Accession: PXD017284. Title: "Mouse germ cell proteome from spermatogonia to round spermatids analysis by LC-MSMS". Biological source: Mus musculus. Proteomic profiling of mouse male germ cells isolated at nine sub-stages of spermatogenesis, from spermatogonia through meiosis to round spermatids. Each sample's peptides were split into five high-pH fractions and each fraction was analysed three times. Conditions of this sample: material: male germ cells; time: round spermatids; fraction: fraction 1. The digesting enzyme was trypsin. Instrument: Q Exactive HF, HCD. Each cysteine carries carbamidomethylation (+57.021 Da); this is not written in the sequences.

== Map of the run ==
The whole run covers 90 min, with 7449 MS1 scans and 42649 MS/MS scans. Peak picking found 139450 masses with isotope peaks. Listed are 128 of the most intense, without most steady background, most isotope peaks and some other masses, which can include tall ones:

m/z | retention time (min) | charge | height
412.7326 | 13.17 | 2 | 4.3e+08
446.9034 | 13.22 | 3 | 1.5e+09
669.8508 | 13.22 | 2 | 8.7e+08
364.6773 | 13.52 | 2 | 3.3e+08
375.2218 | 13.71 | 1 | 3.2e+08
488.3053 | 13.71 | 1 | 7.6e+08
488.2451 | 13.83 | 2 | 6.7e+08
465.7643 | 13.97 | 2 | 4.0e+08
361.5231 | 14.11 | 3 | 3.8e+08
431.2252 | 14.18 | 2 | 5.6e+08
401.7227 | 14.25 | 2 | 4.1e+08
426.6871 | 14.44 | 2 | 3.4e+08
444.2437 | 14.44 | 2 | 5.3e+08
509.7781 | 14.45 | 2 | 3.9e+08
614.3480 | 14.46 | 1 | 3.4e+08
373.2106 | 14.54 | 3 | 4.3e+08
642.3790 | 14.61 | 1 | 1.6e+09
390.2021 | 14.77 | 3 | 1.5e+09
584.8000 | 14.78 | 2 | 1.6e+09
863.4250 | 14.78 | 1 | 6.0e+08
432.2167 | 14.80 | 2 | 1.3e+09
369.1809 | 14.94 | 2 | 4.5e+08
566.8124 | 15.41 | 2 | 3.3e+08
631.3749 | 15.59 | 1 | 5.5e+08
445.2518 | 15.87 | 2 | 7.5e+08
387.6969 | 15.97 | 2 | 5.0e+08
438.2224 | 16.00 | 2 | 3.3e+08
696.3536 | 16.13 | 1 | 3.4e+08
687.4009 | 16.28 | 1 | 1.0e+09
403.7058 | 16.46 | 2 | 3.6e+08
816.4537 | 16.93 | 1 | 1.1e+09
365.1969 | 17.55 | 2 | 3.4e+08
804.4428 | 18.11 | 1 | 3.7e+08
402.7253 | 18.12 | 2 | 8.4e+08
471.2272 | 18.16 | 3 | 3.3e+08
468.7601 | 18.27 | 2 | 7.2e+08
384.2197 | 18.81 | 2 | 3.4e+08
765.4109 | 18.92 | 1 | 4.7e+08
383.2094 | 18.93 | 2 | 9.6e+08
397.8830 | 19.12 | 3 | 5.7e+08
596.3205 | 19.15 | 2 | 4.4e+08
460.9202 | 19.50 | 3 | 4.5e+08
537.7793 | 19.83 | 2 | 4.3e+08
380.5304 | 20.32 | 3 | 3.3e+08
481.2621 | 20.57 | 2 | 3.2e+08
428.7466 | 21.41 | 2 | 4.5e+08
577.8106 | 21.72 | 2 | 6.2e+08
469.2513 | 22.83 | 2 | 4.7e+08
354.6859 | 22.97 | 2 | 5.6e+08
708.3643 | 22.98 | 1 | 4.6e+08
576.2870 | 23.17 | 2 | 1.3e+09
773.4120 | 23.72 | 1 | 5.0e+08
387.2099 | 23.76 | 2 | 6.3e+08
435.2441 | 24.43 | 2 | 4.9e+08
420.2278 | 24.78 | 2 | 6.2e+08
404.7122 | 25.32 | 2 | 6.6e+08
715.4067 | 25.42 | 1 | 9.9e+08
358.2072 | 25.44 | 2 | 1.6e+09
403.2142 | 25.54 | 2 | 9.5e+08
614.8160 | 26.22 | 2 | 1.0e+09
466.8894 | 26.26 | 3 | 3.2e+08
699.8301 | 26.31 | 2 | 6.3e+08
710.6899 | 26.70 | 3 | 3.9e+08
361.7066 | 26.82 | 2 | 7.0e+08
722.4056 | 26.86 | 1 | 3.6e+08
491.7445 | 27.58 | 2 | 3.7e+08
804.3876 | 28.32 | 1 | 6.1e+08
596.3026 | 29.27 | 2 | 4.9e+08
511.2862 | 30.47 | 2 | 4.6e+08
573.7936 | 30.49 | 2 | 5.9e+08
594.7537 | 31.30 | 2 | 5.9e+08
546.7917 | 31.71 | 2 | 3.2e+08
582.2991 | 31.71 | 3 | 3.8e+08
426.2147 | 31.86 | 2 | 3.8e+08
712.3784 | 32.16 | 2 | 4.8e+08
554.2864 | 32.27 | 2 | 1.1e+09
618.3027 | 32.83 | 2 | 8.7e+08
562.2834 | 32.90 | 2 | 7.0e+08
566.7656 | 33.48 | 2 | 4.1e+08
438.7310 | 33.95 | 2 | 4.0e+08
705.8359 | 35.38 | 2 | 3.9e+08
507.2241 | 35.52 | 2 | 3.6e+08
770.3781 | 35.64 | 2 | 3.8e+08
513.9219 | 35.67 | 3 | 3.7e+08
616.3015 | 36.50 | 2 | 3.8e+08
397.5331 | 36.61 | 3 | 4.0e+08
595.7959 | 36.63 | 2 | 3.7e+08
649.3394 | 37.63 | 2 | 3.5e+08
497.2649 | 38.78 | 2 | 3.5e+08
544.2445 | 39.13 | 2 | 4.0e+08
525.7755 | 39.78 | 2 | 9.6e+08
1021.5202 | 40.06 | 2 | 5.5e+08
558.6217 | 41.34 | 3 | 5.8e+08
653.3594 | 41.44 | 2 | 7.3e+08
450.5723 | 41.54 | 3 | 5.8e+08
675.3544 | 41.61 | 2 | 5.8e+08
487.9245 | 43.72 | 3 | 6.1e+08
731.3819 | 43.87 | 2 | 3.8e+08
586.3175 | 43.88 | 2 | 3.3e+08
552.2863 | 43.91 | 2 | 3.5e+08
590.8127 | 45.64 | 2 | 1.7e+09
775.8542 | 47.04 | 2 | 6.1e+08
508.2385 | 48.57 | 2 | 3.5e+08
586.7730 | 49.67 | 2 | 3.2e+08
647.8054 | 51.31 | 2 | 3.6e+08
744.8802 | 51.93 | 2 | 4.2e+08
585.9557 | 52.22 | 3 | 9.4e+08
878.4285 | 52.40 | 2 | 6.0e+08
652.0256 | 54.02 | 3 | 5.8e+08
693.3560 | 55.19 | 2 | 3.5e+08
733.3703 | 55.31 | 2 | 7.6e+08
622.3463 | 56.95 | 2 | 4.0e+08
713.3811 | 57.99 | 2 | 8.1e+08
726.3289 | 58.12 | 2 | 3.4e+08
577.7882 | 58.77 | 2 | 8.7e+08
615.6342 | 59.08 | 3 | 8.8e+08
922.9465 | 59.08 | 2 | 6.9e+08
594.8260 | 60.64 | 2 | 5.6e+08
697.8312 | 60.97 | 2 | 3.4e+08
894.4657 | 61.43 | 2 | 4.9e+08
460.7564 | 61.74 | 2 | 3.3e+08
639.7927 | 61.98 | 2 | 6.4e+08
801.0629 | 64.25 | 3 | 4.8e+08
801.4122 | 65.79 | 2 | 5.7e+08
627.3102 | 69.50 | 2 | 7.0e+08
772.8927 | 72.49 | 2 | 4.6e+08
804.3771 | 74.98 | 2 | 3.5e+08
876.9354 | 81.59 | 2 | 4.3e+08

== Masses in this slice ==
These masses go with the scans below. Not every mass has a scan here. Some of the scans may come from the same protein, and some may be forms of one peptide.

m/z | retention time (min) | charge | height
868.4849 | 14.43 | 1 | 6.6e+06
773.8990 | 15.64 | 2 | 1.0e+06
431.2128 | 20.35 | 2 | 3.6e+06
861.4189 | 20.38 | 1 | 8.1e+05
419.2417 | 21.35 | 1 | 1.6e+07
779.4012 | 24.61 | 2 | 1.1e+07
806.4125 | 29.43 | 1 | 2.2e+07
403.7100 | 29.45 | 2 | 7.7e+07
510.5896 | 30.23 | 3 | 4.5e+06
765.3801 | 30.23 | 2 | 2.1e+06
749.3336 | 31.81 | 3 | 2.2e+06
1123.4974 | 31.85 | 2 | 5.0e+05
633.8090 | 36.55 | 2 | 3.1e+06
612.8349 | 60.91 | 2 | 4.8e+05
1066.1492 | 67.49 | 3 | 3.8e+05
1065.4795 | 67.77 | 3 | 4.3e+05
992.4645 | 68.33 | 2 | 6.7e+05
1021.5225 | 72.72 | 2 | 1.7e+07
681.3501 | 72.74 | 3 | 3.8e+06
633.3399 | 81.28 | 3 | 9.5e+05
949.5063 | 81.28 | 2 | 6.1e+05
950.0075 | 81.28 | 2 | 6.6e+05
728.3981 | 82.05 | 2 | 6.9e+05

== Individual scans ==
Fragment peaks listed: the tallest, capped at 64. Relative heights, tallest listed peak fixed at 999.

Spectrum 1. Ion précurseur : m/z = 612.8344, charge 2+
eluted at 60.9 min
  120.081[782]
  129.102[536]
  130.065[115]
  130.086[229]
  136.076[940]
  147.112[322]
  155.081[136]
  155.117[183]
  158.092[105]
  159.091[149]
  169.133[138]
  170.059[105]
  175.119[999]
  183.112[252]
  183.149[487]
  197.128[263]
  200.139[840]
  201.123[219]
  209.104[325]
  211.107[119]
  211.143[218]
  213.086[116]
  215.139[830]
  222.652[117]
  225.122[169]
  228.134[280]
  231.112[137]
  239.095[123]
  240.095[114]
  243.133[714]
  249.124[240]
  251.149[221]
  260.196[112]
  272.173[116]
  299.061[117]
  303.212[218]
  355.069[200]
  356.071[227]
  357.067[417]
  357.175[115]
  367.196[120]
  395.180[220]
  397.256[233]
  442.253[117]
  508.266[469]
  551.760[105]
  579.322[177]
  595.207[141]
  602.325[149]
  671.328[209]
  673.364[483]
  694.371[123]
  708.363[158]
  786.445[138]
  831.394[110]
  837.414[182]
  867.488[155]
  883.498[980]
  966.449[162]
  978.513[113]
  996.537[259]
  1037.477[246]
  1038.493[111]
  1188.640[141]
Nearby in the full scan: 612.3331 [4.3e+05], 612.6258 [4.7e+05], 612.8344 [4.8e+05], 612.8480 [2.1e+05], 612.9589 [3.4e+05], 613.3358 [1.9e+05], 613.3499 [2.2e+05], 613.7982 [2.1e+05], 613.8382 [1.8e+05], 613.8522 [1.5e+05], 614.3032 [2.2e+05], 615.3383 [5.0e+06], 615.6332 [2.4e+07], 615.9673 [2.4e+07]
Assigned peaks: [(147.112, "y1 +K"), (260.196, "y2 +L"), (397.256, "y3 +H"), (867.488, "y7"), (996.537, "y8 +E"), (228.134, "b2 +NL"), (357.175, "b3 +E"), (129.102, "y1-H2O"), (130.086, "y1-NH3"), (978.513, "y8-H2O"), (211.107, "b2-NH3"), (200.139, "a2")]
First choice: NLEEEVLHLK via the M+1 peak
ID confidence: 0.75
Next best: none of these - 0.25
From: Ankyrin repeat domain 48 (Ankrd48, D3Z4K0), if the peptide is right

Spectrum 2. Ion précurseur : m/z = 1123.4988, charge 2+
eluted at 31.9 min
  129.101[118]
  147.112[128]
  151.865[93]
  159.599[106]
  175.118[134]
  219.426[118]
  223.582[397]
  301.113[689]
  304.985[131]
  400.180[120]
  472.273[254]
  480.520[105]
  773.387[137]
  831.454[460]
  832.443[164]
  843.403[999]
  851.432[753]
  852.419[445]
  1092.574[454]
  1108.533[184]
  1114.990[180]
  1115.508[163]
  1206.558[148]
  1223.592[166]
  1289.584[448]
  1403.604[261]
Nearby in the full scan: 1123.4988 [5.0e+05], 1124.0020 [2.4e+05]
Assigned peaks: [(147.112, "y1 +K"), (472.273, "y4 +PVE"), (843.403, "y7 +PCN"), (1223.592, "y10 +DHK"), (301.113, "b3 +N(deam)GQ"), (400.180, "b4 +V"), (1403.604, "b12"), (129.101, "y1-H2O"), (1206.558, "y10-NH3"), (1114.990, "p-NH3++")]
First choice: N(deam)GQVCFSTQDHKPCNPVEK
ID confidence: 0.85
Next best: none of these - 0.15
From: Protein phosphatase 1B (Ppm1b, P36993)

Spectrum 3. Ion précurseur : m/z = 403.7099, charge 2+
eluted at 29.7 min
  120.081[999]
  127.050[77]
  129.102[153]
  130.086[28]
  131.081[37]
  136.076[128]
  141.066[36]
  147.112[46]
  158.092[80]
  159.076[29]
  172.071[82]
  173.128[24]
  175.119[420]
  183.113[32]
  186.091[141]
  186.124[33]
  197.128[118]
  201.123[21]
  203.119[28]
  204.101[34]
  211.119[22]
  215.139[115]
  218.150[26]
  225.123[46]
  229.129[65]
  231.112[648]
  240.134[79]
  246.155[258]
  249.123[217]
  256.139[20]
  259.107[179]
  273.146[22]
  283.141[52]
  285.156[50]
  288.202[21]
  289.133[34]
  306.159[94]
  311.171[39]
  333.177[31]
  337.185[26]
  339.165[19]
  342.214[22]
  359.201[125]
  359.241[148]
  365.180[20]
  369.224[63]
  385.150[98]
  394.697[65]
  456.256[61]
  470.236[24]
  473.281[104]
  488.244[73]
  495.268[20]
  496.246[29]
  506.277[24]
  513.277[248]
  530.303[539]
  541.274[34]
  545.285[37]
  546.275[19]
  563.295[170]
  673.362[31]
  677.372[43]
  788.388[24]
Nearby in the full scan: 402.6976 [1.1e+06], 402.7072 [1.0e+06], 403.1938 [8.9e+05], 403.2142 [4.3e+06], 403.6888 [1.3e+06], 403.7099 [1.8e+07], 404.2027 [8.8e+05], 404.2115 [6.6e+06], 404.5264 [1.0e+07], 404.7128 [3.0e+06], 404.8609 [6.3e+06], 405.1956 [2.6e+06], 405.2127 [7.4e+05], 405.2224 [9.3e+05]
Assigned peaks: [(175.119, "y1 +R"), (246.155, "y2 +A"), (359.241, "y3 +L"), (473.281, "y4 +N"), (530.303, "y5 +G"), (677.372, "y6 +F"), (158.092, "y1-NH3"), (229.129, "y2-NH3"), (342.214, "y3-NH3"), (456.256, "y4-NH3"), (513.277, "y5-NH3"), (259.107, "b2-H2O"), (249.123, "a2"), (172.071, "int GN"), (285.156, "int GNL"), (120.081, "imm F")]
First choice: EFGNLAR
ID confidence: 0.99
From: Cytochrome b-c1 complex subunit 8 (Uqcrq, Q9CQ69)

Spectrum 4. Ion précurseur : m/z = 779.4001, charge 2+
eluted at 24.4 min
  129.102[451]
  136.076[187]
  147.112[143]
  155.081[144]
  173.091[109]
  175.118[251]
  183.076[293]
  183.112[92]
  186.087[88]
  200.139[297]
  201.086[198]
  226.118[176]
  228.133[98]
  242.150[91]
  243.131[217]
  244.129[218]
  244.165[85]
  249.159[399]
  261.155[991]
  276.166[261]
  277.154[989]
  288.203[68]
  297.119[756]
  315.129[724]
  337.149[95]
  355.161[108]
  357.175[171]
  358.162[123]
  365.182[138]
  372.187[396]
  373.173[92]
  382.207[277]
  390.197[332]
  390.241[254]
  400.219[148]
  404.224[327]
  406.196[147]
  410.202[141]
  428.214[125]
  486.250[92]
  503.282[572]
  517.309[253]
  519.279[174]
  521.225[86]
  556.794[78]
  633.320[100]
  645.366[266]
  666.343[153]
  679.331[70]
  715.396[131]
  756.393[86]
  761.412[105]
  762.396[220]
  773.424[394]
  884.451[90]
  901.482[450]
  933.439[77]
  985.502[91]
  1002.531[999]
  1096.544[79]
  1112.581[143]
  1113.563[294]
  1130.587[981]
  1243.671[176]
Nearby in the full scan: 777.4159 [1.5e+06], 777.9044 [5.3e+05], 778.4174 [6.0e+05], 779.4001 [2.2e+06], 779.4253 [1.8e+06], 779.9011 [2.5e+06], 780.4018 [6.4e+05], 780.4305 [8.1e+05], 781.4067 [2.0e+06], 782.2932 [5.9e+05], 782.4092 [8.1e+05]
Assigned peaks: [(175.118, "y1 +R"), (276.166, "y2 +T"), (404.224, "y3 +Q"), (517.309, "y4 +L"), (645.366, "y5 +Q"), (773.424, "y6 +Q"), (901.482, "y7 +Q"), (1002.531, "y8 +T"), (1130.587, "y9 +Q"), (1243.671, "y10 +I"), (201.086, "b2 +EA"), (315.129, "b3 +N"), (428.214, "b4 +I"), (756.393, "y6-NH3"), (884.451, "y7-NH3"), (985.502, "y8-NH3"), (1112.581, "y9-H2O"), (1113.563, "y9-NH3"), (556.794, "y9-H2O++"), (183.076, "b2-H2O"), (297.119, "b3-H2O"), (410.202, "b4-H2O"), (173.091, "a2"), (400.219, "a4"), (186.087, "int AN"), (200.139, "int NI-CO"), (228.133, "int NI"), (242.150, "int IQ")]
First choice: EANIQTQQQLQTR
ID confidence: 0.99
From: Ankyrin repeat domain 48 (Ankrd48, D3Z4K0)

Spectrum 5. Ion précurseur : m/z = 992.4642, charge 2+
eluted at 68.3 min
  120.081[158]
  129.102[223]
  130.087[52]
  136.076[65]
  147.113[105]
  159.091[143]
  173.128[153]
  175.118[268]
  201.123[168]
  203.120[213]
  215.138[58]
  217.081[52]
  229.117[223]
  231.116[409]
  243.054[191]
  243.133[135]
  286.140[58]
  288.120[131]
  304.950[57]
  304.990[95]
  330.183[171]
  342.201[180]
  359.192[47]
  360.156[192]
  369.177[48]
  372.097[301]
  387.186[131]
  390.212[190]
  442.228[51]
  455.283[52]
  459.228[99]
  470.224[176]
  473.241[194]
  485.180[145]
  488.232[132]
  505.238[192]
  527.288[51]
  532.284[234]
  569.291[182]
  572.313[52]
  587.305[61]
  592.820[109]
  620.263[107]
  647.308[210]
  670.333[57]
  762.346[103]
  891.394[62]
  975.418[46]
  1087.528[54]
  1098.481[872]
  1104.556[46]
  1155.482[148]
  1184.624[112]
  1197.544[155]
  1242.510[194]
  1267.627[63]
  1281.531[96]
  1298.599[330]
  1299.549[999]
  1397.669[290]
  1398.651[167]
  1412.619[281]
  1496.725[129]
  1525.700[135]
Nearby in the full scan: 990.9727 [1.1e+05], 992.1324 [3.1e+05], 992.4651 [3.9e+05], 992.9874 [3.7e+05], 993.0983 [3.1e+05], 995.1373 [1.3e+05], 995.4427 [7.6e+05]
Assigned peaks: [(175.118, "y1 +R"), (532.284, "y5"), (647.308, "y6 +N(deam)"), (762.346, "y7 +D"), (891.394, "y8 +E"), (1155.482, "y10 +YT"), (1242.510, "y11 +S"), (1299.549, "y12 +G"), (1412.619, "y13 +L"), (1525.700, "y14 +L"), (231.116, "b2 +VM"), (330.183, "b3 +V"), (459.228, "b4 +E"), (572.313, "b5 +L"), (975.418, "y9-NH3"), (1281.531, "y12-H2O"), (203.120, "a2"), (342.201, "int VEL"), (360.156, "int MVE"), (455.283, "int VELL"), (473.241, "int MVEL"), (136.076, "imm Y")]
First choice: VMVELLGSYTEDN(deam)ASQAR
ID confidence: 0.98
From: Eukaryotic translation initiation factor 3 subunit M (Eif3m, Q99JX4)

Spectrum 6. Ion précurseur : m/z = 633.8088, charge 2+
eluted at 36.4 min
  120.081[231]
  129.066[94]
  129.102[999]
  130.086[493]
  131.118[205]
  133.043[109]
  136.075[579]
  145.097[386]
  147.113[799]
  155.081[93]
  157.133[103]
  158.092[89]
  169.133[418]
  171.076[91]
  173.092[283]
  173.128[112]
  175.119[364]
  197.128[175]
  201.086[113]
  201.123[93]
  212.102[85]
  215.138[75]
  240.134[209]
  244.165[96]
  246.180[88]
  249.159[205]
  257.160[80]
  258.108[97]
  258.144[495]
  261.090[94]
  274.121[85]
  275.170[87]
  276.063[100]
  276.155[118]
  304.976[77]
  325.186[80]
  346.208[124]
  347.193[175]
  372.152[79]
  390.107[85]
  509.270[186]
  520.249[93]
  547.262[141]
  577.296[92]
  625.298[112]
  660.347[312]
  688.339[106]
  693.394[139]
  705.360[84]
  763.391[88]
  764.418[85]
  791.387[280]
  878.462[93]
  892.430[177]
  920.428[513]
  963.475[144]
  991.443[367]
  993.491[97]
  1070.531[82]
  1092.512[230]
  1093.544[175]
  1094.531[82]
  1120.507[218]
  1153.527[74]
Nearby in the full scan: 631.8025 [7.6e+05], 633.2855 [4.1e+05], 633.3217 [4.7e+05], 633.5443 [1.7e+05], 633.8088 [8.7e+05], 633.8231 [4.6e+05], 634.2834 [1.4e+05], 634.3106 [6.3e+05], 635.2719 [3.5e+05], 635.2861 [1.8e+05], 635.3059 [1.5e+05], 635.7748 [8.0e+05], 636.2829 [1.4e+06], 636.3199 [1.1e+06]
Assigned peaks: [(147.113, "y1 +K"), (276.155, "y2 +E"), (347.193, "y3 +A"), (547.262, "b4"), (660.347, "b5 +L"), (791.387, "b6 +M"), (920.428, "b7 +E"), (1120.507, "b9 +AE"), (129.102, "y1-H2O"), (130.086, "y1-NH3"), (258.144, "y2-H2O"), (1092.512, "y9-H2O"), (763.391, "a6"), (892.430, "a7"), (625.298, "p-NH3++"), (120.081, "imm F")]
First choice: RNFELMEAEK
ID confidence: 0.99
From: Erlin-1 (Erlin1, Q91X78)

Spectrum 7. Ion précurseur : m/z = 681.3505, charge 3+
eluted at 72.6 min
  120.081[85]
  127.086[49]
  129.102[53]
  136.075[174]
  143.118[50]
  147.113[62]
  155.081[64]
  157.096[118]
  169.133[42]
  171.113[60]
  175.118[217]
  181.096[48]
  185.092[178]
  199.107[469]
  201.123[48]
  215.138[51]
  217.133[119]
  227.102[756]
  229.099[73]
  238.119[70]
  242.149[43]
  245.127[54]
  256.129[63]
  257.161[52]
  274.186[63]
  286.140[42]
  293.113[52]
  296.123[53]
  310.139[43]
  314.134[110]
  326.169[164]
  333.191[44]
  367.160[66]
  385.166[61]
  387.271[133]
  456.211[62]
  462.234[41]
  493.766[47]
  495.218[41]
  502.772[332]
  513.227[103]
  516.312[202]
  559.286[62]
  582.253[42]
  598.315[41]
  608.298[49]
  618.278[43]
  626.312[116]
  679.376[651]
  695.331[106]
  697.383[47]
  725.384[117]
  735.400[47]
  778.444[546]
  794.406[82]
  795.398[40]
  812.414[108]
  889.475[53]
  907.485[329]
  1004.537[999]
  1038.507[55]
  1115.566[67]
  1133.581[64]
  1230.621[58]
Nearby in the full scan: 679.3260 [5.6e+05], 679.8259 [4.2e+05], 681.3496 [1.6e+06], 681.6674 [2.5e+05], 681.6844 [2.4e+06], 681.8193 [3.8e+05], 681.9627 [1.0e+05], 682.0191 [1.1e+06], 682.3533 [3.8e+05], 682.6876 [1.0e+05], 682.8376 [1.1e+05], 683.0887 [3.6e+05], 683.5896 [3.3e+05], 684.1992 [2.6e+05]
Assigned peaks: [(175.118, "y1 +R"), (274.186, "y2 +V"), (387.271, "y3 +I"), (516.312, "y4 +E"), (679.376, "y5 +Y"), (778.444, "y6 +V"), (907.485, "y7 +E"), (1004.537, "y8 +P"), (502.772, "y8++"), (1133.581, "y9 +E"), (155.081, "b2 +GP"), (256.129, "b3 +T"), (385.166, "b4 +E"), (513.227, "b5 +Q"), (626.312, "b6 +L"), (725.384, "b7 +V"), (812.414, "b8 +S"), (1038.507, "b10 +PE"), (257.161, "y2-NH3"), (889.475, "y7-H2O"), (493.766, "y8-H2O++"), (1115.566, "y9-H2O"), (238.119, "b3-H2O"), (367.160, "b4-H2O"), (495.218, "b5-H2O"), (608.298, "b6-H2O"), (794.406, "b8-H2O"), (127.086, "a2"), (598.315, "a6"), (697.383, "a7"), (157.096, "int SP-CO"), (171.113, "int PT-CO"), (181.096, "int PT-H2O"), (185.092, "int SP"), (199.107, "int PT"), (227.102, "int PE"), (242.149, "int QL"), (293.113, "int YE"), (296.123, "int SPE-H2O"), (314.134, "int SPE"), (326.169, "int PEV"), (618.278, "int PEVYE"), (136.075, "imm Y")]
First choice: GPTEQLVSPEPEVYEIVR
ID confidence: 0.99
From: Protein phosphatase 1B (Ppm1b, P36993)

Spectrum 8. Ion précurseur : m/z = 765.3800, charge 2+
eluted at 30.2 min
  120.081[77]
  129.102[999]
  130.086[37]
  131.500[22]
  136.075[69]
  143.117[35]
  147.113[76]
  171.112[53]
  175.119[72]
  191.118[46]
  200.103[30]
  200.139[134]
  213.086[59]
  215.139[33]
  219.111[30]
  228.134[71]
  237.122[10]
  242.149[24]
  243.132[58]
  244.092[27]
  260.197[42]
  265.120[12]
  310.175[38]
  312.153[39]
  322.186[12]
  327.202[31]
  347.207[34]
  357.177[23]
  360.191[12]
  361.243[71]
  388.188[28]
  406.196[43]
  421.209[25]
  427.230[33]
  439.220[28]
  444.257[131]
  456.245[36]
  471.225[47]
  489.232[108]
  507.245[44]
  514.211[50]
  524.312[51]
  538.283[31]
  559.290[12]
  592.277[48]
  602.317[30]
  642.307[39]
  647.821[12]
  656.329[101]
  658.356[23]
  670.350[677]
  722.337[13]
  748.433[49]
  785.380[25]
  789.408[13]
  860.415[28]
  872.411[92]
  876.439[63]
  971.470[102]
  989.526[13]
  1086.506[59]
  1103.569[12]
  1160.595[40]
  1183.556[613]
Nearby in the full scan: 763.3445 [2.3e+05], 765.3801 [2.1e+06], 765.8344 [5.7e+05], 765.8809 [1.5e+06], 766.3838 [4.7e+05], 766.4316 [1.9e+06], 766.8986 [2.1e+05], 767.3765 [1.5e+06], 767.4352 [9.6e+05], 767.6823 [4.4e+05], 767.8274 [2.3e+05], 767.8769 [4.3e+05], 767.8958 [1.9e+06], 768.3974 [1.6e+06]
Assigned peaks: [(175.119, "y1 +R"), (670.350, "y6"), (785.380, "y7 +D"), (872.411, "y8 +S"), (971.470, "y9 +V"), (656.329, "y12++ +KPD"), (219.111, "b2 +FA"), (347.207, "b3 +K"), (444.257, "b4 +P"), (559.290, "b5 +D"), (658.356, "b6 +V"), (860.415, "b8 +SD"), (1086.506, "b10 +PE"), (1183.556, "b11 +P"), (592.277, "b11++"), (647.821, "y12-NH3++"), (427.230, "b4-NH3"), (191.118, "a2"), (200.139, "int AK"), (213.086, "int PD"), (312.153, "int PDV"), (514.211, "int PDVSD"), (120.081, "imm F")]
First choice: FAKPDVSDPEPTAR
ID confidence: 0.99
From: Ankyrin repeat domain 48 (Ankrd48, D3Z4K0)

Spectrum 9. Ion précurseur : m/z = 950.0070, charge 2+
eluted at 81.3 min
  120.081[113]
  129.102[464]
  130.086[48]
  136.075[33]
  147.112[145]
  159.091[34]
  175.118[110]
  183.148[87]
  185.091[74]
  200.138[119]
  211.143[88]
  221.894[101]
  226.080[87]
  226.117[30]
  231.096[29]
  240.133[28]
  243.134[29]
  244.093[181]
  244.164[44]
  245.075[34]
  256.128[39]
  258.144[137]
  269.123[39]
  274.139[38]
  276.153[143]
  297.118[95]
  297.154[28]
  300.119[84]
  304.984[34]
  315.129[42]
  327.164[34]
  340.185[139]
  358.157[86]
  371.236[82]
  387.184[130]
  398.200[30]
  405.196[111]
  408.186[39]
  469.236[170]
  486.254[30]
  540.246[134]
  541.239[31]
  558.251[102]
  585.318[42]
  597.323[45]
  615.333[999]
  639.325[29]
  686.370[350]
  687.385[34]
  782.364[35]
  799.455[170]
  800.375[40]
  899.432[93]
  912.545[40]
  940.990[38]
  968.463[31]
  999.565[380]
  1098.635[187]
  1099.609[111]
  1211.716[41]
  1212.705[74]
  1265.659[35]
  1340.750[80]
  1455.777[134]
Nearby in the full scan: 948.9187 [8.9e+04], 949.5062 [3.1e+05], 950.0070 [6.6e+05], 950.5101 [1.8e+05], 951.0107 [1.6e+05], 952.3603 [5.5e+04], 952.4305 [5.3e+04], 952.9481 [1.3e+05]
Assigned peaks: [(147.112, "y1 +K"), (276.153, "y2 +E"), (405.196, "y3 +E"), (615.333, "y5 +PL"), (686.370, "y6 +A"), (799.455, "y7 +L"), (912.545, "y8 +L"), (999.565, "y9 +S"), (1098.635, "y10 +V"), (1211.716, "y11 +L"), (1340.750, "y12 +E"), (1455.777, "y13 +D"), (244.093, "b2 +EN"), (315.129, "b3 +A"), (558.251, "b5 +KD"), (800.375, "b7 +EL"), (899.432, "b8 +V"), (129.102, "y1-H2O"), (130.086, "y1-NH3"), (258.144, "y2-H2O"), (387.184, "y3-H2O"), (597.323, "y5-H2O"), (226.080, "b2-H2O"), (297.118, "b3-H2O"), (540.246, "b5-H2O"), (782.364, "b7-H2O"), (968.463, "b9-H2O"), (1265.659, "b12-H2O"), (940.990, "p-NH3++"), (183.148, "int PL-CO"), (200.138, "int AK"), (211.143, "int PL"), (243.134, "int EL"), (245.075, "int DE"), (340.185, "int PLE"), (358.157, "int DEL"), (486.254, "int KDEL")]
First choice: ENAKDELVSLLAPLEEK via the M+1 peak
ID confidence: 0.99
From: Ankyrin repeat domain 48 (Ankrd48, D3Z4K0)

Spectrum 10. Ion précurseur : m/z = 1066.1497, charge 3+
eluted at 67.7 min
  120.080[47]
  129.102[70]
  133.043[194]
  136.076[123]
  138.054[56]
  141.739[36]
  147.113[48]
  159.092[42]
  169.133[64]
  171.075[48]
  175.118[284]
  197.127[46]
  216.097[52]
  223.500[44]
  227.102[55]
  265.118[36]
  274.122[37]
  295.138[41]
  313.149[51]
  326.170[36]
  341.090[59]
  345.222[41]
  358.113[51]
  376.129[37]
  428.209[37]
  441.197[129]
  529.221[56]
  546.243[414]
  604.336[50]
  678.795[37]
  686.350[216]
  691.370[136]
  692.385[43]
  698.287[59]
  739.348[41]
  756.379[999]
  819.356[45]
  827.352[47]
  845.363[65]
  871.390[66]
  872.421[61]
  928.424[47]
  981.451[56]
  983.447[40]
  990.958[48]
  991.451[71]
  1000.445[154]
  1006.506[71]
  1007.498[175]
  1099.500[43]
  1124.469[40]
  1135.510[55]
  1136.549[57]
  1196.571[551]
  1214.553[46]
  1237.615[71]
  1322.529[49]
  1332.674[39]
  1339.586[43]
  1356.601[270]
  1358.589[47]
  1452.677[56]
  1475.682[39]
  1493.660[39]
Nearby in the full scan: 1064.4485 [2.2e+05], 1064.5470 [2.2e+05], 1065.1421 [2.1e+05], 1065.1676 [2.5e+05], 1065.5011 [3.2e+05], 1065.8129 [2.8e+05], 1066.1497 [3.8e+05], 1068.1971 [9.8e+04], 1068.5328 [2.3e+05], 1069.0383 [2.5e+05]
Assigned peaks: [(175.118, "y1 +R"), (546.243, "y5"), (756.379, "y7 +PL"), (1000.445, "y9 +ED"), (1099.500, "y10 +V"), (1196.571, "y11 +P"), (1356.601, "y12 +C"), (678.795, "y12++"), (928.424, "y17++"), (216.097, "b2 +QS"), (376.129, "b3 +C"), (819.356, "b15++"), (529.221, "y5-NH3"), (265.118, "y5-NH3++"), (739.348, "y7-NH3"), (1339.586, "y12-NH3"), (1452.677, "y13-NH3"), (358.113, "b3-H2O"), (698.287, "b6-NH3"), (169.133, "int PV-CO"), (197.127, "int PV"), (227.102, "int PE"), (274.122, "int IC"), (326.170, "int PVE"), (441.197, "int PVED"), (133.043, "imm C(cam)")]
First choice: QSCPELQHTAADGLESICPVEDPLPGGCR via the M+3 peak
ID confidence: 0.90
From: Ankyrin repeat domain 48 (Ankrd48, D3Z4K0)

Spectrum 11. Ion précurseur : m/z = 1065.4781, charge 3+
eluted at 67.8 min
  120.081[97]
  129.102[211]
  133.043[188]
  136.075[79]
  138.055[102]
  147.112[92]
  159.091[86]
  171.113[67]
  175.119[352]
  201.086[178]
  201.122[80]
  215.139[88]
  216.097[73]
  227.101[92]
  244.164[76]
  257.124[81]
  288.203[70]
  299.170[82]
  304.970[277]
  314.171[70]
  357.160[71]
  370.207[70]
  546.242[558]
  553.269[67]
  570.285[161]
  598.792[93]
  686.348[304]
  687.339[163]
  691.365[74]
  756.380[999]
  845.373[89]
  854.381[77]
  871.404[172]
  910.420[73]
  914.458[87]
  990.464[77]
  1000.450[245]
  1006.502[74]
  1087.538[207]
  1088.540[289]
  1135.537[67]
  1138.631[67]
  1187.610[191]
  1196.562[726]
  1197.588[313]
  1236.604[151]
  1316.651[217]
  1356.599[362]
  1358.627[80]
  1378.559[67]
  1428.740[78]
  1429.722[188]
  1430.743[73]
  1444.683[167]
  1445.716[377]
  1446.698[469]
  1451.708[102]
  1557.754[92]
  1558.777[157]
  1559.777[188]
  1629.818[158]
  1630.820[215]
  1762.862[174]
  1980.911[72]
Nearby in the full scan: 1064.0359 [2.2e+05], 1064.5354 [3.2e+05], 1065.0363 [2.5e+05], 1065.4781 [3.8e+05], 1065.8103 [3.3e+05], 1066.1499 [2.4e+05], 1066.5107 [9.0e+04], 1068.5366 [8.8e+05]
Assigned peaks: [(175.119, "y1 +R"), (546.242, "y5"), (756.380, "y7 +PL"), (871.404, "y8 +D"), (1000.450, "y9 +E"), (1196.562, "y11 +PV"), (598.792, "y11++"), (1356.599, "y12 +C"), (216.097, "b2 +QS"), (854.381, "y8-NH3"), (1378.559, "b13-NH3"), (910.420, "b17-H2O++"), (357.160, "int CPV"), (133.043, "imm C(cam)")]
First choice: QSCPELQHTAADGLESICPVEDPLPGGCR via the M+1 peak
ID confidence: 0.90
From: Ankyrin repeat domain 48 (Ankrd48, D3Z4K0)

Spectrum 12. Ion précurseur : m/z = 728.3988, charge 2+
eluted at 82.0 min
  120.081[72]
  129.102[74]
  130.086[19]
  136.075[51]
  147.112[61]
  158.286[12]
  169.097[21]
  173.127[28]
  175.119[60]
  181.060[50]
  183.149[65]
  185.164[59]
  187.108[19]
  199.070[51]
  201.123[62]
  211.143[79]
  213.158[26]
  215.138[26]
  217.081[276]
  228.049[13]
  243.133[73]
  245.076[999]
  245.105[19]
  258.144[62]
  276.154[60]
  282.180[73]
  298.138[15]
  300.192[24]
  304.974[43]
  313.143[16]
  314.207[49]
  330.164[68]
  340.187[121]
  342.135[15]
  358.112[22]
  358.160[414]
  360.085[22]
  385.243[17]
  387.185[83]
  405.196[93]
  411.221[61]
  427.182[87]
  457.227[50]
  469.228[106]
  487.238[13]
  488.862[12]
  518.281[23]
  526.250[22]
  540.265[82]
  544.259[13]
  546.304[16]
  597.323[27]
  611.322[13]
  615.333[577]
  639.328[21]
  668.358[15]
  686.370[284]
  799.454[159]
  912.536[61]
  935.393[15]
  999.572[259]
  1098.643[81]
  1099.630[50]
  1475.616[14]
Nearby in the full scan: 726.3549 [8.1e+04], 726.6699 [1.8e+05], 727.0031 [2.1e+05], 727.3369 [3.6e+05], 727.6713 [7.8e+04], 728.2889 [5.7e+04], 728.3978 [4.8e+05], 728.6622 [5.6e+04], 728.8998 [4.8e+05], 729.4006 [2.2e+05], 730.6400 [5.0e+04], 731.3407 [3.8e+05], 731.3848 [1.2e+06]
Assigned peaks: [(147.112, "y1 +K"), (276.154, "y2 +E"), (405.196, "y3 +E"), (518.281, "y4 +L"), (615.333, "y5 +P"), (686.370, "y6 +A"), (799.454, "y7 +L"), (912.536, "y8 +L"), (999.572, "y9 +S"), (1098.643, "y10 +V"), (245.076, "b2 +DE"), (358.160, "b3 +L"), (457.227, "b4 +V"), (544.259, "b5 +S"), (129.102, "y1-H2O"), (130.086, "y1-NH3"), (258.144, "y2-H2O"), (387.185, "y3-H2O"), (597.323, "y5-H2O"), (668.358, "y6-H2O"), (526.250, "b5-H2O"), (639.328, "b6-H2O"), (217.081, "a2"), (330.164, "a3"), (169.097, "int AP"), (173.127, "int SL-CO"), (183.149, "int PL-CO"), (185.164, "int LV-CO"), (187.108, "int VS"), (201.123, "int SL"), (211.143, "int PL"), (213.158, "int LV"), (215.138, "int EL-CO"), (243.133, "int EL"), (282.180, "int LAP"), (300.192, "int LVS"), (314.207, "int SLL"), (340.187, "int PLE"), (385.243, "int SLLA"), (411.221, "int APLE"), (469.228, "int PLEE")]
First choice: DELVSLLAPLEEK
ID confidence: 0.99
From: Ankyrin repeat domain 48 (Ankrd48, D3Z4K0)

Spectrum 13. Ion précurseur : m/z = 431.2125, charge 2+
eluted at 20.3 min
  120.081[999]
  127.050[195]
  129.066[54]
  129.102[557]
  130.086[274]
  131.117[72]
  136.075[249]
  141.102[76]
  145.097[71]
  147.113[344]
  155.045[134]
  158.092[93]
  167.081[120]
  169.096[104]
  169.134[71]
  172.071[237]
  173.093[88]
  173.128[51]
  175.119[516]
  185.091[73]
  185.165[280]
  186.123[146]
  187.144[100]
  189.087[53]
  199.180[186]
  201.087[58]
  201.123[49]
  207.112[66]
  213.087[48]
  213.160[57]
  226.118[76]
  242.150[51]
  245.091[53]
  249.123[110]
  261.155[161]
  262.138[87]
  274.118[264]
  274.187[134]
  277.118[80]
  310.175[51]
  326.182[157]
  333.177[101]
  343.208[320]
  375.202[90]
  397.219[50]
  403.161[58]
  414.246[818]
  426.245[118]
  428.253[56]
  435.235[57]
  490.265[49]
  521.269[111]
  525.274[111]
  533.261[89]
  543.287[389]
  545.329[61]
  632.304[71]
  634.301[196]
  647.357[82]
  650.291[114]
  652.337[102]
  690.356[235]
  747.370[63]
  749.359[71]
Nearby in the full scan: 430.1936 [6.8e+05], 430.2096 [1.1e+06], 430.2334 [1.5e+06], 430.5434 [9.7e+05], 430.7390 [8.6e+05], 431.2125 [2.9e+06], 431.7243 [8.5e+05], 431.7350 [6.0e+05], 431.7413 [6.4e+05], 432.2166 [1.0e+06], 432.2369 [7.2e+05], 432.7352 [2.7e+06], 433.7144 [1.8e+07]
Assigned peaks: [(175.119, "y1 +R"), (343.208, "y3 +PA"), (414.246, "y4 +A"), (543.287, "y5 +E"), (690.356, "y6 +F"), (172.071, "b2 +GN"), (158.092, "y1-NH3"), (326.182, "y3-NH3"), (397.219, "y4-NH3"), (525.274, "y5-H2O"), (155.045, "b2-NH3"), (141.102, "int AP-CO"), (169.096, "int AP"), (173.093, "int EA-CO"), (201.087, "int EA"), (249.123, "int FE-CO"), (277.118, "int FE"), (120.081, "imm F")]
First choice: GNFEAPAR
ID confidence: 0.99
From: Ankyrin repeat domain 48 (Ankrd48, D3Z4K0)

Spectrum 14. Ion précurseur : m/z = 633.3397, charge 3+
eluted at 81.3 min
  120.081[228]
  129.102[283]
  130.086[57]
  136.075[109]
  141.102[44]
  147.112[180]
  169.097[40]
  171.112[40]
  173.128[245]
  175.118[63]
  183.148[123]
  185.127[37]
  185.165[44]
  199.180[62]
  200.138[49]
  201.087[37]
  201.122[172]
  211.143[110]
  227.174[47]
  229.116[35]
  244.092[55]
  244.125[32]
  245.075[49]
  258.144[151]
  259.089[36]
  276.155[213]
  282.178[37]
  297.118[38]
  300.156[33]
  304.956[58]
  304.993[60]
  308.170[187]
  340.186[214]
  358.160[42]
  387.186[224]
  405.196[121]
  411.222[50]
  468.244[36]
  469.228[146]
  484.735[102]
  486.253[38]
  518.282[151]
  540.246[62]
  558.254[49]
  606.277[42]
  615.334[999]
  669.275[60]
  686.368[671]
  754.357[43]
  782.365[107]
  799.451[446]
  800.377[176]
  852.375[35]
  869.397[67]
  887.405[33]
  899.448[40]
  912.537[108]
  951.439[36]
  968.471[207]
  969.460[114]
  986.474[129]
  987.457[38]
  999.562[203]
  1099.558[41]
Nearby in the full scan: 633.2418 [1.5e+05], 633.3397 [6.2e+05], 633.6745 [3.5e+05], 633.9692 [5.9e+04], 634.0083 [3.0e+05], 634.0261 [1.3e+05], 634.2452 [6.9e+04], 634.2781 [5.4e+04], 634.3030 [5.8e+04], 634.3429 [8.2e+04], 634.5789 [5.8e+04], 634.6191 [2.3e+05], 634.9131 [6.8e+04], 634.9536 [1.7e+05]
Relative to scan 12, the neutral mass is about 442.21 Da heavier. Recurring here: scan 12's y2, y3, y4, y5, y6, y7, y8 and y9. Shifted by that mass: scan 12's b3 to 800.377 (b7 here), b4 to 899.448 (b8 here), b5 to 986.474 (b9 here).
Assigned peaks: [(147.112, "y1 +K"), (276.155, "y2 +E"), (405.196, "y3 +E"), (518.282, "y4 +L"), (615.334, "y5 +P"), (308.170, "y5++"), (686.368, "y6 +A"), (799.451, "y7 +L"), (912.537, "y8 +L"), (999.562, "y9 +S"), (244.092, "b2 +EN"), (558.254, "b5 +AKD"), (800.377, "b7 +EL"), (899.448, "b8 +V"), (986.474, "b9 +S"), (1099.558, "b10 +L"), (129.102, "y1-H2O"), (130.086, "y1-NH3"), (258.144, "y2-H2O"), (387.186, "y3-H2O"), (297.118, "b3-H2O"), (540.246, "b5-H2O"), (669.275, "b6-H2O"), (782.365, "b7-H2O"), (968.471, "b9-H2O"), (969.460, "b9-NH3"), (484.735, "b9-H2O++"), (141.102, "int AP-CO"), (169.097, "int AP"), (173.128, "int SL-CO"), (183.148, "int PL-CO"), (185.127, "int LA"), (199.180, "int LL-CO"), (200.138, "int AK"), (201.122, "int SL"), (211.143, "int PL"), (227.174, "int LL"), (245.075, "int DE"), (282.178, "int LAP"), (340.186, "int PLE"), (358.160, "int DEL"), (411.222, "int APLE"), (469.228, "int PLEE"), (486.253, "int KDEL")]
First choice: ENAKDELVSLLAPLEEK
ID confidence: 0.99
From: Ankyrin repeat domain 48 (Ankrd48, D3Z4K0)

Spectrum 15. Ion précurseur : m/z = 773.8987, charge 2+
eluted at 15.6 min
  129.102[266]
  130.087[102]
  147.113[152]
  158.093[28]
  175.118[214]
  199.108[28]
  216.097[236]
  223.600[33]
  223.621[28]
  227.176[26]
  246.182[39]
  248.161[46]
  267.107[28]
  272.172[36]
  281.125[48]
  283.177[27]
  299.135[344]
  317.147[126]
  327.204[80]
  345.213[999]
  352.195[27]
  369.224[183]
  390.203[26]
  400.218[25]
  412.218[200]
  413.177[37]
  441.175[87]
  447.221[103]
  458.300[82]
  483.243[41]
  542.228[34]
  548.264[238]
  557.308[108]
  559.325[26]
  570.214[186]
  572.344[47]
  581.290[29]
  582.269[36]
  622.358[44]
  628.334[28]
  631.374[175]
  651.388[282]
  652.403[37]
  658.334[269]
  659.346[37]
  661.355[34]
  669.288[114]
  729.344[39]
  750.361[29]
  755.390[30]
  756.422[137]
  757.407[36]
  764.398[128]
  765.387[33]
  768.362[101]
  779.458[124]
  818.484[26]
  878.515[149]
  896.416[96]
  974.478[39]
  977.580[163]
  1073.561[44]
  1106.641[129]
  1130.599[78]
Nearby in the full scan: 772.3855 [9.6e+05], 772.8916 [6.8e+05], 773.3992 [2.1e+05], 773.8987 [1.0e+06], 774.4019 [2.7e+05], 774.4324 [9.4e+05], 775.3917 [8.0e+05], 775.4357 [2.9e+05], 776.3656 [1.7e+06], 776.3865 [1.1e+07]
Assigned peaks: [(175.118, "y1 +R"), (272.172, "y2 +P"), (369.224, "y3 +P"), (651.388, "y6 +PGK"), (779.458, "y7 +Q"), (878.515, "y8 +V"), (977.580, "y9 +V"), (1106.641, "y10 +E"), (622.358, "y11++ +H"), (441.175, "b4"), (570.214, "b5 +E"), (669.288, "b6 +V"), (768.362, "b7 +V"), (896.416, "b8 +Q"), (158.093, "y1-NH3"), (352.195, "y3-NH3"), (581.290, "b11-NH3++"), (413.177, "a4"), (765.387, "p-NH3++"), (283.177, "int PGK"), (327.204, "int VVQ")]
First choice: TSDHEVVQPGKPPR
ID confidence: 0.99
From: Phosphoinositide 3-kinase regulatory subunit 4 (Pik3r4, Q8VD65)

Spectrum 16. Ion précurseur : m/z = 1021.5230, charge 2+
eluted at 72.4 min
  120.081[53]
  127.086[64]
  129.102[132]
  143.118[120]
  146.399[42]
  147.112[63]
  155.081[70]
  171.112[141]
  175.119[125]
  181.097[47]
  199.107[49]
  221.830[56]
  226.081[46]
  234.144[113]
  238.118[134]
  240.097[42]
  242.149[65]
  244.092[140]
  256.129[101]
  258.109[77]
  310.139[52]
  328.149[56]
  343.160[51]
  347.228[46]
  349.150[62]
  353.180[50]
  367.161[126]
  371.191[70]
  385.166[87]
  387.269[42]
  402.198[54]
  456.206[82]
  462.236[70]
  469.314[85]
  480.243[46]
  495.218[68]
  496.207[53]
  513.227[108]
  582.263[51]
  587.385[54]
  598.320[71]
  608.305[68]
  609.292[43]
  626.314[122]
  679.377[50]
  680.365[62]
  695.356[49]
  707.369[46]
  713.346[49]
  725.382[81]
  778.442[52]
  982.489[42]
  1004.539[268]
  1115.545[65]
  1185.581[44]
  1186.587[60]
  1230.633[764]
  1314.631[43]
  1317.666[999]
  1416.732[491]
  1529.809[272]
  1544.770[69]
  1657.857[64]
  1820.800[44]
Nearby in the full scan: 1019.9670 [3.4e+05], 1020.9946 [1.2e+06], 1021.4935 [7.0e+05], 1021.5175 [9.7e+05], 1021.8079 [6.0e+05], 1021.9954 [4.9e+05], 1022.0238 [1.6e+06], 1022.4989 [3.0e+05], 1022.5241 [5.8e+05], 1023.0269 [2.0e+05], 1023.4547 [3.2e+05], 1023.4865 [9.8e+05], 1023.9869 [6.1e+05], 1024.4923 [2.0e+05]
Same neutral mass as scan 7, in a different charge state and at about the same time. Recurring here: that scan's b5, b6, b7, y1, y3, y5, y6 and y8.
Assigned peaks: [(175.119, "y1 +R"), (387.269, "y3 +IV"), (679.377, "y5 +YE"), (778.442, "y6 +V"), (1004.539, "y8 +PE"), (1230.633, "y10 +PE"), (1317.666, "y11 +S"), (1416.732, "y12 +V"), (1529.809, "y13 +L"), (1657.857, "y14 +Q"), (155.081, "b2 +GP"), (256.129, "b3 +T"), (385.166, "b4 +E"), (513.227, "b5 +Q"), (626.314, "b6 +L"), (725.382, "b7 +V"), (238.118, "b3-H2O"), (367.161, "b4-H2O"), (495.218, "b5-H2O"), (496.207, "b5-NH3"), (608.305, "b6-H2O"), (609.292, "b6-NH3"), (707.369, "b7-H2O"), (127.086, "a2"), (598.320, "a6"), (171.112, "int PT-CO"), (181.097, "int PT-H2O"), (199.107, "int PT"), (240.097, "int EQ-H2O"), (242.149, "int QL"), (258.109, "int EQ"), (310.139, "int PTE-H2O"), (328.149, "int PTE"), (353.180, "int EQL-H2O"), (371.191, "int EQL"), (456.206, "int PTEQ")]
First choice: GPTEQLVSPEPEVYEIVR
ID confidence: 0.99
From: Protein phosphatase 1B (Ppm1b, P36993)

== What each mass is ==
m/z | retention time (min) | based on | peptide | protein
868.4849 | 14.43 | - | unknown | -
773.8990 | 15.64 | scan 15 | TSDHEVVQPGKPPR | Pik3r4
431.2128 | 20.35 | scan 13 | GNFEAPAR | Ankrd48
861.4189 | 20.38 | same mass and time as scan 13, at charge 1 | GNFEAPAR | Ankrd48
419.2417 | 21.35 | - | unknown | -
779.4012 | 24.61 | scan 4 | EANIQTQQQLQTR | Ankrd48
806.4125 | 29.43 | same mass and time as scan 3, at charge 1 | EFGNLAR | Uqcrq
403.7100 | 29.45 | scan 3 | EFGNLAR | Uqcrq
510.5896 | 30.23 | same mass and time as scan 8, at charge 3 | FAKPDVSDPEPTAR | Ankrd48
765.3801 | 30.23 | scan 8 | FAKPDVSDPEPTAR | Ankrd48
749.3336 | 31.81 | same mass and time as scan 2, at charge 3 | N(deam)GQVCFSTQDHKPCNPVEK | Ppm1b
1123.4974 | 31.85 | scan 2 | N(deam)GQVCFSTQDHKPCNPVEK | Ppm1b
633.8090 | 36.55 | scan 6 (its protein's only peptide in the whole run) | RNFELMEAEK | Erlin1 (rests on one peptide)
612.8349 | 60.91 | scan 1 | NLEEEVLHLK via the M+1 peak (uncertain) | Ankrd48, if the peptide is right
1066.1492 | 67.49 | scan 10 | QSCPELQHTAADGLESICPVEDPLPGGCR via the M+3 peak | Ankrd48
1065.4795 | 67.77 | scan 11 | QSCPELQHTAADGLESICPVEDPLPGGCR via the M+1 peak | Ankrd48
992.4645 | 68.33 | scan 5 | VMVELLGSYTEDN(deam)ASQAR | Eif3m
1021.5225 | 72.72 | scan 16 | GPTEQLVSPEPEVYEIVR | Ppm1b
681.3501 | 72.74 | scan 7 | GPTEQLVSPEPEVYEIVR | Ppm1b
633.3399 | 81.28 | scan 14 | ENAKDELVSLLAPLEEK | Ankrd48
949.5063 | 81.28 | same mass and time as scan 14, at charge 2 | ENAKDELVSLLAPLEEK | Ankrd48
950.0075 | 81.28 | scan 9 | ENAKDELVSLLAPLEEK via the M+1 peak | Ankrd48
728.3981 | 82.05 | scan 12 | DELVSLLAPLEEK | Ankrd48

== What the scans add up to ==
- Scans 2, 7 and 16: 2 peptides of Protein phosphatase 1B (Ppm1b, P36993). These scans cover residues 159-177 and 214-231 of its 390 residues.
- Scans 4, 8, 9, 10, 11, 12, 13 and 14: 6 peptides of Ankyrin repeat domain 48 (Ankrd48, D3Z4K0). These scans cover residues 384-396, 412-428, 484-497, 809-816 and 1009-1037 of its 1415 residues. Scan 1 may belong here too.